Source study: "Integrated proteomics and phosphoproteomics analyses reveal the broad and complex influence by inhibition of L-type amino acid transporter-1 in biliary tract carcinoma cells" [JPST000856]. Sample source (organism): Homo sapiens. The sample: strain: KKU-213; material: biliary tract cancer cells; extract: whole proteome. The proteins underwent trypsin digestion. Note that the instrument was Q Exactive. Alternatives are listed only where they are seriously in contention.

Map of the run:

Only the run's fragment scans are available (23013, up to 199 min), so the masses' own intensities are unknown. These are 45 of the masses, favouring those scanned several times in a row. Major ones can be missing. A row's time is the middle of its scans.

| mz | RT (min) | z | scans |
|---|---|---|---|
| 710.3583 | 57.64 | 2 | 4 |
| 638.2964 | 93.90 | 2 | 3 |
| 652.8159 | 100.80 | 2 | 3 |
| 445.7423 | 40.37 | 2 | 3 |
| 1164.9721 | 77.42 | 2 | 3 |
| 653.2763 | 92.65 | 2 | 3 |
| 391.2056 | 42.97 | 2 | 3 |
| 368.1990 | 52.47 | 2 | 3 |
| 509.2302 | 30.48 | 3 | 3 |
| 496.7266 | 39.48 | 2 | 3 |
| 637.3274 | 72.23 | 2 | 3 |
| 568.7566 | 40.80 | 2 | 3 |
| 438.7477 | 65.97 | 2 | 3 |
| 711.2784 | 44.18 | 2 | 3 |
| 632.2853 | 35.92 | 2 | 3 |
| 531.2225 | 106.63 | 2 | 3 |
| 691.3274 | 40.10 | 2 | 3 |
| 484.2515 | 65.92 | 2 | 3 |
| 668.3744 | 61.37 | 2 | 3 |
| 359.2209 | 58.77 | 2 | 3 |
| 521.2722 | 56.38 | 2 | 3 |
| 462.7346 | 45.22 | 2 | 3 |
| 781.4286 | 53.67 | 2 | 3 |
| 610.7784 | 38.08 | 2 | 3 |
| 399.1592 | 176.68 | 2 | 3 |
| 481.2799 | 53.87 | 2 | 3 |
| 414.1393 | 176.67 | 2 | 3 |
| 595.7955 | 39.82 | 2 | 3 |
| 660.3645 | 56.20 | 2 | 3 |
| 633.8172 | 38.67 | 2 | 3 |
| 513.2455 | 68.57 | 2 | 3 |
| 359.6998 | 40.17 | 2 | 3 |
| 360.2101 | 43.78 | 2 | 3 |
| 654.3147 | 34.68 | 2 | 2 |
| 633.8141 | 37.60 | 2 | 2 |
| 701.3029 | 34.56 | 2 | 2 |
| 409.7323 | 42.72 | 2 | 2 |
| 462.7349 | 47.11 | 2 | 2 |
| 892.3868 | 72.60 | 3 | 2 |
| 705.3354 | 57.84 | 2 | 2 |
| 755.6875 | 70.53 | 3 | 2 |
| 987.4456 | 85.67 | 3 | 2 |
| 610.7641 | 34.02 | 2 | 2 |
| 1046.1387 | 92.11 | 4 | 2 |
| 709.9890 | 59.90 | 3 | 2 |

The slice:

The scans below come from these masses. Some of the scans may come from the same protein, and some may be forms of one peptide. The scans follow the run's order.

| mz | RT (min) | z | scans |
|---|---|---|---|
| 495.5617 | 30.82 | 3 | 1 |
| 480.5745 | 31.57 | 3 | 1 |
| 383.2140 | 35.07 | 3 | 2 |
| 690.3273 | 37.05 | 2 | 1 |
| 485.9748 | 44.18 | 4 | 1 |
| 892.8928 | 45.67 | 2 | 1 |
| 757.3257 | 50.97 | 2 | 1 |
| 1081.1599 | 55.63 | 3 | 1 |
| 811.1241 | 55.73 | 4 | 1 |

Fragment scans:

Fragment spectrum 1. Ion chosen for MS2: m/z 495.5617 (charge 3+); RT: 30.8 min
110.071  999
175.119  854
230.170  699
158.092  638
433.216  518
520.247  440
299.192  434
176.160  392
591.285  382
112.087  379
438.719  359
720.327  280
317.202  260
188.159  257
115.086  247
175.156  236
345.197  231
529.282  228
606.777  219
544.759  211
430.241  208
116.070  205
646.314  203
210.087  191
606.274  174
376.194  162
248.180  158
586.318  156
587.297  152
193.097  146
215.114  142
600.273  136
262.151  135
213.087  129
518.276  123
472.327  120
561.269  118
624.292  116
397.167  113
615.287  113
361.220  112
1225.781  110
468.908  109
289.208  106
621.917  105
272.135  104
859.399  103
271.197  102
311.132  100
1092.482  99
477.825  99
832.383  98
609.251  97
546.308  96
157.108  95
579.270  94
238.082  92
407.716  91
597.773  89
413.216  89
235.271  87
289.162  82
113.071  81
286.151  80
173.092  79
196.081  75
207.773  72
Annotated peaks: 175.119 is y1+; 289.162 is y3+; 376.194 is y4+; 433.216 is y5+; 520.247 is y6+; 591.285 is y7+; 720.327 is y8+; 438.719 is y9++; 544.759 is y11++; 397.167 is b1+; 609.251 is b3+; 157.108 is y1-H2O+; 158.092 is y1-NH3+; 215.114 is y2-NH3+; 272.135 is y3-NH3+; 859.399 is y9-NH3+; 112.087 is imm R-NH3; 230.170 is intact tag
Candidate sequences:
1) [TMT6plex]-S[Phospho]PDREASGSGGR (confidence 99%)

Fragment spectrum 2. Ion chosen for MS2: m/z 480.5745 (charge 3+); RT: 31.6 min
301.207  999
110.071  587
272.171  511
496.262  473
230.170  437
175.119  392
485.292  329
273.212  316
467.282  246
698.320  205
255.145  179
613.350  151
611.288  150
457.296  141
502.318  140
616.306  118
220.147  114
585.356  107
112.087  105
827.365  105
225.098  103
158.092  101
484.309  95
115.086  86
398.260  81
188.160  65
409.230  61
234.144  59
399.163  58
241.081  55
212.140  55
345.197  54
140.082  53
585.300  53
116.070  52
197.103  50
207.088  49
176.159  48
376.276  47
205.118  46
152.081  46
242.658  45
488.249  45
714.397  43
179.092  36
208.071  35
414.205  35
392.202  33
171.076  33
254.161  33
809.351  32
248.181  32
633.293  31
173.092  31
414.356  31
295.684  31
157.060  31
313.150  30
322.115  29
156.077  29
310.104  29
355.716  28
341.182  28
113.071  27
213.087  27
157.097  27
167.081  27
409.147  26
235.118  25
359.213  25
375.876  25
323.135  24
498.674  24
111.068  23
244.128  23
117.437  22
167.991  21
Annotated peaks: 175.119 is y1+; 272.171 is y2+; 409.230 is y3+; 205.118 is y3++; 496.262 is y4+; 611.288 is y5+; 698.320 is y6+; 827.365 is y7+; 301.207 is b1+; 398.260 is b2+; 485.292 is b3+; 613.350 is b4+; 158.092 is y1-NH3+; 254.161 is y2-H2O+; 255.145 is y2-NH3+; 392.202 is y3-NH3+; 809.351 is y7-H2O+; 467.282 is b3-H2O+; 273.212 is a1+; 457.296 is a3+; 585.356 is a4+; 197.103 is SH-CO internal; 207.088 is SH-H2O internal; 225.098 is SH internal; 235.118 is HP internal; 313.150 is PSQ internal; 110.071 is imm H; 112.087 is imm R-NH3; 230.170 is intact tag
Candidate sequences:
1) [TMT6plex]-APSQESDSHPR (confidence 99%)

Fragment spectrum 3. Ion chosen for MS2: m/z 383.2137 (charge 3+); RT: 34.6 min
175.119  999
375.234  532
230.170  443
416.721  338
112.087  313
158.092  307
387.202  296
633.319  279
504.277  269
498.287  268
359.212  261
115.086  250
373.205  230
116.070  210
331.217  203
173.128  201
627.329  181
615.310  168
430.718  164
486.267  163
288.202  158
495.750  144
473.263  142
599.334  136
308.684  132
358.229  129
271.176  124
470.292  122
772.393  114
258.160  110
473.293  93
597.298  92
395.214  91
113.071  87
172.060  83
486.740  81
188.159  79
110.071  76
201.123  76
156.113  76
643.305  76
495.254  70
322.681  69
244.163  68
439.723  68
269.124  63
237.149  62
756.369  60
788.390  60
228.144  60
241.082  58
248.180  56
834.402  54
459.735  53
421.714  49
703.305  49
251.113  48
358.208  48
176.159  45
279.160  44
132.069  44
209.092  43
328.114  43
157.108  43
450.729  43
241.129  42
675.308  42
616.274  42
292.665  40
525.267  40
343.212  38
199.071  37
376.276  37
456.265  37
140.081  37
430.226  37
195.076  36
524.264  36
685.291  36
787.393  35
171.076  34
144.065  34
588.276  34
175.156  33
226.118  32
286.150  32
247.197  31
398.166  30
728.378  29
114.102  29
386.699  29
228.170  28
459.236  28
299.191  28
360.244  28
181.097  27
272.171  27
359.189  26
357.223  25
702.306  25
Annotated peaks: 175.119 is y1+; 288.202 is y2+; 375.234 is y3+; 504.277 is y4+; 633.319 is y5+; 395.214 is y6++; 359.212 is b1+; 258.160 is b2++; 322.681 is b3++; 387.202 is b4++; 430.718 is b5++; 157.108 is y1-H2O+; 158.092 is y1-NH3+; 271.176 is y2-NH3+; 357.223 is y3-H2O+; 358.208 is y3-NH3+; 486.267 is y4-H2O+; 615.310 is y5-H2O+; 772.393 is y6-NH3+; 386.699 is y6-NH3++; 498.287 is b2-NH3+; 627.329 is b3-NH3+; 756.369 is b4-NH3+; 421.714 is b5-H2O++; 331.217 is a1+; 173.128 is SL-CO internal; 201.123 is SL internal; 286.150 is RE internal; 112.087 is imm R-NH3; 230.170 is intact tag
Candidate sequences:
1) [TMT6plex]-EREESLR (confidence 99%)

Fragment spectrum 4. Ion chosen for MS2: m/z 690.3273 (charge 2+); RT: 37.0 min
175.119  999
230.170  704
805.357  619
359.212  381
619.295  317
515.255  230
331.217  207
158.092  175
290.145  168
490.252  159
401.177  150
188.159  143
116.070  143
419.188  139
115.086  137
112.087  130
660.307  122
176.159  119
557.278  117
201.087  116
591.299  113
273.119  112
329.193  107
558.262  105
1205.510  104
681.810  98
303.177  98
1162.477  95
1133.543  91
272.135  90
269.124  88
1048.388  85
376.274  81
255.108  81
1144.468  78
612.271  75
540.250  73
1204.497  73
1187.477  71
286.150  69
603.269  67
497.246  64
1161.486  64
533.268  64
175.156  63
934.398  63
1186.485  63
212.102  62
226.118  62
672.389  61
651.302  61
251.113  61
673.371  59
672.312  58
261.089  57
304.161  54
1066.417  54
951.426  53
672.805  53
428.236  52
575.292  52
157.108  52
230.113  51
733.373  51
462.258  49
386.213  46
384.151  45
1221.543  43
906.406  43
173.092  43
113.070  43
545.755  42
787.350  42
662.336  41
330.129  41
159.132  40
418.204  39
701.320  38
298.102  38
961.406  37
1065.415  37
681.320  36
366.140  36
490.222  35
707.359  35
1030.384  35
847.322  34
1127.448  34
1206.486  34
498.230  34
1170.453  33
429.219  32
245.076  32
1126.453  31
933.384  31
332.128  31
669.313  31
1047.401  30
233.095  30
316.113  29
Annotated peaks: 175.119 is y1+; 290.145 is y2+; 575.292 is y4+; 359.212 is b1+; 490.252 is b2+; 619.295 is b3+; 805.357 is b5+; 934.398 is b6+; 545.755 is b7++; 603.269 is b8++; 157.108 is y1-H2O+; 158.092 is y1-NH3+; 272.135 is y2-H2O+; 273.119 is y2-NH3+; 428.236 is y3-H2O+; 429.219 is y3-NH3+; 557.278 is y4-H2O+; 558.262 is y4-NH3+; 787.350 is b5-H2O+; 331.217 is a1+; 462.258 is a2+; 591.299 is a3+; 906.406 is a6+; 681.320 is precursor-H2O++; 681.810 is precursor-NH3++; 173.092 is EA-CO internal; 201.087 is EA internal; 233.095 is ME-CO internal; 245.076 is DE internal; 261.089 is ME internal; 286.150 is ER internal; 298.102 is EAD-H2O internal; 316.113 is EAD internal; 332.128 is MEA internal; 401.177 is DER internal; 112.087 is imm R-NH3; 230.170 is intact tag
Candidate sequences:
1) [TMT6plex]-EMEADERDR (confidence 99%)

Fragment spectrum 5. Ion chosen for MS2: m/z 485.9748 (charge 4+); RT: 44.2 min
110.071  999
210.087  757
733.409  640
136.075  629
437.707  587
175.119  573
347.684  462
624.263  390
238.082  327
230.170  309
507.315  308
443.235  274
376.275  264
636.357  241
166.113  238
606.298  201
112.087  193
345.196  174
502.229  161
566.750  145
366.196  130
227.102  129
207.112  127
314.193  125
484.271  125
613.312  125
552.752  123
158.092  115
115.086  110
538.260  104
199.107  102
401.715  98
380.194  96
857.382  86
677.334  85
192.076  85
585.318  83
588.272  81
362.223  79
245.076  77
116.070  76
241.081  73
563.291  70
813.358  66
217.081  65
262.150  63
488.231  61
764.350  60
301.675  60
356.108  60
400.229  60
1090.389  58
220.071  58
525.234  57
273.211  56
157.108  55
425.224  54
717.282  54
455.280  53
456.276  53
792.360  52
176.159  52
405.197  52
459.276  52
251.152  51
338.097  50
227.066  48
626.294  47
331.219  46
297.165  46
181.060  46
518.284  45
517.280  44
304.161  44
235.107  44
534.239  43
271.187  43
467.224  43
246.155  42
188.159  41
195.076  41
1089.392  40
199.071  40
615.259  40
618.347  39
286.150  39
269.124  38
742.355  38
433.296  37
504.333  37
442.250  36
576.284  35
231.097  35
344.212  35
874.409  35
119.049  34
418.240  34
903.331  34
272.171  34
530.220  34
Annotated peaks: 175.119 is y1+; 331.219 is y2+; 166.113 is y2++; 347.684 is y5++; 405.197 is y6++; 534.239 is y8++; 345.196 is b1+; 251.152 is b2++; 380.194 is b4++; 874.409 is b5+; 437.707 is b5++; 502.229 is b6++; 566.750 is b7++; 624.263 is b8++; 157.108 is y1-H2O+; 158.092 is y1-NH3+; 314.193 is y2-NH3+; 442.250 is y3-H2O+; 443.235 is y3-NH3+; 606.298 is y4-NH3+; 677.334 is y5-NH3+; 792.360 is y6-NH3+; 525.234 is y8-H2O++; 484.271 is b2-NH3+; 613.312 is b3-NH3+; 742.355 is b4-NH3+; 857.382 is b5-NH3+; 615.259 is b8-H2O++; 530.220 is REED internal; 112.087 is imm R-NH3; 136.075 is imm Y; 230.170 is intact tag
Candidate sequences:
1) [TMT6plex]-DREEDEEDAYERR (confidence 99%)

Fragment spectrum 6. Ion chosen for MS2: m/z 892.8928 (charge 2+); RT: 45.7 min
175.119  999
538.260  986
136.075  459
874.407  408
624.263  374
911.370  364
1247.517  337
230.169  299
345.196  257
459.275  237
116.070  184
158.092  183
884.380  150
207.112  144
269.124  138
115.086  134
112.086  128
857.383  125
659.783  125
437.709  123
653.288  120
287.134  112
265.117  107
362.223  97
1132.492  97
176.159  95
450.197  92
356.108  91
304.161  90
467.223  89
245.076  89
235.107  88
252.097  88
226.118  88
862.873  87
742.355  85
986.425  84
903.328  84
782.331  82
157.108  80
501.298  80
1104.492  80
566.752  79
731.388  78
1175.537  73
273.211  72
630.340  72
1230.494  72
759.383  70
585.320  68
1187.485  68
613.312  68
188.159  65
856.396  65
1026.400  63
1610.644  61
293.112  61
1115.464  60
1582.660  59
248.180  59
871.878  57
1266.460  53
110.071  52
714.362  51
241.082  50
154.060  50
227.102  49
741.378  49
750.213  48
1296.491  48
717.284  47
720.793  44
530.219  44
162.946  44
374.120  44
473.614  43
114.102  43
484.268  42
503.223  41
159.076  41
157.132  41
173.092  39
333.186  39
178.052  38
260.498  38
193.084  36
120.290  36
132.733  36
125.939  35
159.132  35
Relative to scan 5, the neutral mass is about 156.10 Da lighter. Recurring here: scan 5's b1+, b5+, b7++, b8++ and y1+.
Annotated peaks: 175.119 is y1+; 304.161 is y2+; 467.223 is y3+; 538.260 is y4+; 653.288 is y5+; 782.331 is y6+; 911.370 is y7+; 1026.400 is y8+; 720.793 is y11++; 345.196 is b1+; 501.298 is b2+; 630.340 is b3+; 759.383 is b4+; 874.407 is b5+; 1132.492 is b7+; 566.752 is b7++; 1247.517 is b8+; 624.263 is b8++; 659.783 is b9++; 157.108 is y1-H2O+; 158.092 is y1-NH3+; 287.134 is y2-NH3+; 450.197 is y3-NH3+; 484.268 is b2-NH3+; 613.312 is b3-NH3+; 741.378 is b4-H2O+; 742.355 is b4-NH3+; 856.396 is b5-H2O+; 857.383 is b5-NH3+; 986.425 is b6-NH3+; 1115.464 is b7-NH3+; 1230.494 is b8-NH3+; 731.388 is a4+; 1104.492 is a7+; 884.380 is precursor-NH3++; 207.112 is AY-CO internal; 235.107 is AY internal; 245.076 is ED internal; 265.117 is YE-CO internal; 293.112 is YE internal; 356.108 is EED-H2O internal; 374.120 is EED internal; 530.219 is REED internal; 112.086 is imm R-NH3; 136.075 is imm Y; 230.169 is intact tag
Candidate sequences:
1) [TMT6plex]-DREEDEEDAYER (confidence 99%)

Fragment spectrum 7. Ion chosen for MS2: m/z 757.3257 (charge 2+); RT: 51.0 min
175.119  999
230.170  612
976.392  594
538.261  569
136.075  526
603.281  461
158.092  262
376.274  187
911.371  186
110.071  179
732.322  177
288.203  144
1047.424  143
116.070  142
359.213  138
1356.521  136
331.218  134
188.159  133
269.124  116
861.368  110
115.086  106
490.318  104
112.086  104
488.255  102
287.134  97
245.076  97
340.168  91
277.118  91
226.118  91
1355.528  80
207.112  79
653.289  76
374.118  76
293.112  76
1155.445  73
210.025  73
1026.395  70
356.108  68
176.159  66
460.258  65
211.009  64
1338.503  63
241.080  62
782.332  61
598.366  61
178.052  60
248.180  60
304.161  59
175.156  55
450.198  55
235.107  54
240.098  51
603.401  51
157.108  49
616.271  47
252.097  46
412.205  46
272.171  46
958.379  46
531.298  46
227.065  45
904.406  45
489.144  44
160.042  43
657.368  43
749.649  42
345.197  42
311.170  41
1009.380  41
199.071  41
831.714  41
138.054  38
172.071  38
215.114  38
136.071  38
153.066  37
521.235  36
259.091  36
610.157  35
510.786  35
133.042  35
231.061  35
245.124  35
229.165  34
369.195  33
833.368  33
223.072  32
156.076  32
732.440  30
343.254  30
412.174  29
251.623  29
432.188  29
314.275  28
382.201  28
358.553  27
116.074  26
Against scan 6, the neutral mass is about 271.13 Da lighter. Recurring here: that scan's y1+, y2+, y4+, y5+, y6+, y7+ and y8+. Shifted by that mass: scan 6's b3+ to 359.213 (b1+ here), b4+ to 488.255 (b2+ here), b5+ to 603.281 (b3+ here), b7+ to 861.368 (b5+ here), b8+ to 976.392 (b6+ here).
Annotated peaks: 175.119 is y1+; 304.161 is y2+; 538.261 is y4+; 653.289 is y5+; 782.332 is y6+; 911.371 is y7+; 1026.395 is y8+; 1155.445 is y9+; 359.213 is b1+; 488.255 is b2+; 603.281 is b3+; 732.322 is b4+; 861.368 is b5+; 976.392 is b6+; 1047.424 is b7+; 157.108 is y1-H2O+; 158.092 is y1-NH3+; 287.134 is y2-NH3+; 450.198 is y3-NH3+; 521.235 is y4-NH3+; 1009.380 is y8-NH3+; 958.379 is b6-H2O+; 331.218 is a1+; 460.258 is a2+; 833.368 is a5+; 207.112 is AY-CO internal; 227.065 is ED-H2O internal; 235.107 is AY internal; 241.080 is EE-H2O internal; 245.076 is ED internal; 259.091 is EE internal; 293.112 is YE internal; 356.108 is EDE-H2O internal; 374.118 is EDE internal; 489.144 is DEED internal; 112.086 is imm R-NH3; 136.075 is imm Y; 230.170 is intact tag
Candidate sequences:
1) [TMT6plex]-EEDEEDAYER (confidence 99%)

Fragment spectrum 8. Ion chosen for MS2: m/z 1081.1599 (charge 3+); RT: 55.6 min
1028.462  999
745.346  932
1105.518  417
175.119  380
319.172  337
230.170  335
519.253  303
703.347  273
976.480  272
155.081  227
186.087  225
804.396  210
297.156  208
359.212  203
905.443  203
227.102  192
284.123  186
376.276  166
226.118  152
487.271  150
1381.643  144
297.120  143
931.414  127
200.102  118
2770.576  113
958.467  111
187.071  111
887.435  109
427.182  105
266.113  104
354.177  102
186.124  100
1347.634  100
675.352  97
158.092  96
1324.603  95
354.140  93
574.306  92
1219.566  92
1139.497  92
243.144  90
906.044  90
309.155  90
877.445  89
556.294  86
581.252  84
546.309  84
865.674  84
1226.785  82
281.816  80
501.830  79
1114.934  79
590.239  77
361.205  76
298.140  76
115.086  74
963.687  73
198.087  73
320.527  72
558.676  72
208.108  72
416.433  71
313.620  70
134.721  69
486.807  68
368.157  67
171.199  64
Annotated peaks: 175.119 is y1+; 319.172 is y3+; 519.253 is y5+; 745.346 is y7+; 931.414 is y9+; 1028.462 is y10+; 1324.603 is y13+; 1381.643 is y14+; 359.212 is b1+; 487.271 is b2+; 574.306 is b3+; 703.347 is b4+; 804.396 is b5+; 905.443 is b6+; 976.480 is b7+; 1105.518 is b8+; 1219.566 is b10+; 1347.634 is b11+; 158.092 is y1-NH3+; 1139.497 is y11-NH3+; 556.294 is b3-H2O+; 887.435 is b6-H2O+; 958.467 is b7-H2O+; 546.309 is a3+; 675.352 is a4+; 877.445 is a6+; 155.081 is GP internal; 186.087 is GQ internal; 187.071 is EG internal; 200.102 is QA internal; 226.118 is QP internal; 227.102 is EP internal; 266.113 is EGP-H2O internal; 284.123 is EGP internal; 297.156 is PAQ internal; 298.140 is PEA internal; 354.177 is GPAQ internal; 427.182 is EPEA internal; 230.170 is intact tag
Candidate sequences:
1) [TMT6plex]-EQSETTAEGGQGQAQEGPAQPGEPEAEGSR (confidence 99%)

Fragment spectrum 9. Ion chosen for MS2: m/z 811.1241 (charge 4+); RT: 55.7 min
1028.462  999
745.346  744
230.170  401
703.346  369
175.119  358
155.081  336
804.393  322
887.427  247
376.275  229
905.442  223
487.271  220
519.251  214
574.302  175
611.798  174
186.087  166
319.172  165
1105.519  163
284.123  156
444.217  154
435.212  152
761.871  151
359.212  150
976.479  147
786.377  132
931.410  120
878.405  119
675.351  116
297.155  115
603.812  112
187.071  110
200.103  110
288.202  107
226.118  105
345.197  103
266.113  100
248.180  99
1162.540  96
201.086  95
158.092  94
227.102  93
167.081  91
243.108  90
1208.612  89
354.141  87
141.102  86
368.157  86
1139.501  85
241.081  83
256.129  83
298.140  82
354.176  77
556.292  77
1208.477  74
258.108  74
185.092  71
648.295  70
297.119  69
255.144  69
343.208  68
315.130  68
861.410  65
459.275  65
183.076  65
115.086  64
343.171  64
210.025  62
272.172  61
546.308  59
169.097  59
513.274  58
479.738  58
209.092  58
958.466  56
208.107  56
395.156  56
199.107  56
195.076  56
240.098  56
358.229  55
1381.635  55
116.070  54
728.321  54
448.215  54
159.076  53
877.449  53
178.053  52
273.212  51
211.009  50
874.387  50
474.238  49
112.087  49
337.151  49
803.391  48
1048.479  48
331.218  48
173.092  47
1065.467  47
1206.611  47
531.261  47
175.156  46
Same neutral mass as scan 8, in a different charge state and at about the same time. Shared peaks include scan 8's b8+, y1+, y3+, y5+, y7+, y9+, y10+ and y14+.
Annotated peaks: 175.119 is y1+; 319.172 is y3+; 448.215 is y4+; 519.251 is y5+; 648.295 is y6+; 745.346 is y7+; 874.387 is y8+; 931.410 is y9+; 1028.462 is y10+; 1381.635 is y14+; 359.212 is b1+; 487.271 is b2+; 574.302 is b3+; 703.346 is b4+; 804.393 is b5+; 905.442 is b6+; 976.479 is b7+; 1105.519 is b8+; 1162.540 is b9+; 158.092 is y1-NH3+; 728.321 is y7-NH3+; 1139.501 is y11-NH3+; 556.292 is b3-H2O+; 786.377 is b5-H2O+; 887.427 is b6-H2O+; 958.466 is b7-H2O+; 331.218 is a1+; 459.275 is a2+; 546.308 is a3+; 675.351 is a4+; 877.449 is a6+; 141.102 is PA-CO internal; 155.081 is GP internal; 159.076 is EG-CO internal; 169.097 is PA internal; 173.092 is TA internal; 183.076 is AE-H2O internal; 186.087 is GQ internal; 187.071 is EG internal; 199.107 is EP-CO internal; 200.103 is QA internal; 201.086 is AE internal; 209.092 is EP-H2O internal; 226.118 is QP internal; 227.102 is EP internal; 240.098 is QE-H2O internal; 243.108 is GGQ internal; 258.108 is QE internal; 266.113 is EGP-H2O internal; 284.123 is EGP internal; 297.119 is QEG-H2O internal; 297.155 is PAQ internal; 298.140 is PEA internal; 315.130 is QEG internal; 354.176 is GPAQ internal; 112.087 is imm R-NH3; 230.170 is intact tag
Candidate sequences:
1) [TMT6plex]-EQSETTAEGGQGQAQEGPAQPGEPEAEGSR (confidence 99%)

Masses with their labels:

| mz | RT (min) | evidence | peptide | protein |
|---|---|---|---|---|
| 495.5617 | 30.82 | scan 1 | [TMT6plex]-S[Phospho]PDREASGSGGR | NKAP |
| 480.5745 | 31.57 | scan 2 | [TMT6plex]-APSQESDSHPR | RBM25 |
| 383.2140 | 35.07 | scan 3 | [TMT6plex]-EREESLR | NKAP (or a close relative) |
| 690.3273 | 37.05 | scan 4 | [TMT6plex]-EMEADERDR | RBM25 |
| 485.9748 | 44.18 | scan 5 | [TMT6plex]-DREEDEEDAYERR | RBM25 |
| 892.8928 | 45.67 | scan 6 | [TMT6plex]-DREEDEEDAYER | RBM25 |
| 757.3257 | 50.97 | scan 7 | [TMT6plex]-EEDEEDAYER | RBM25 |
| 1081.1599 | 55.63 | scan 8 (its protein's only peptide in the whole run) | [TMT6plex]-EQSETTAEGGQGQAQEGPAQPGEPEAEGSR | RIN1 (rests on one peptide) |
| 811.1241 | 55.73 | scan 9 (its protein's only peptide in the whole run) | [TMT6plex]-EQSETTAEGGQGQAQEGPAQPGEPEAEGSR | RIN1 (rests on one peptide) |

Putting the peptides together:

- Scans 1 and 3: 2 peptides of NF-kappa-B-activating protein (NKAP, Q8N5F7). These scans cover residues 9-20 and 121-127 of its 415 residues. 1 of the peptides could also come from a close relative.
- Scans 2, 4, 5, 6 and 7: 5 peptides of RNA-binding protein 25 (RBM25, P49756). These scans cover residues 224-234, 432-444 and 528-536 of its 843 residues.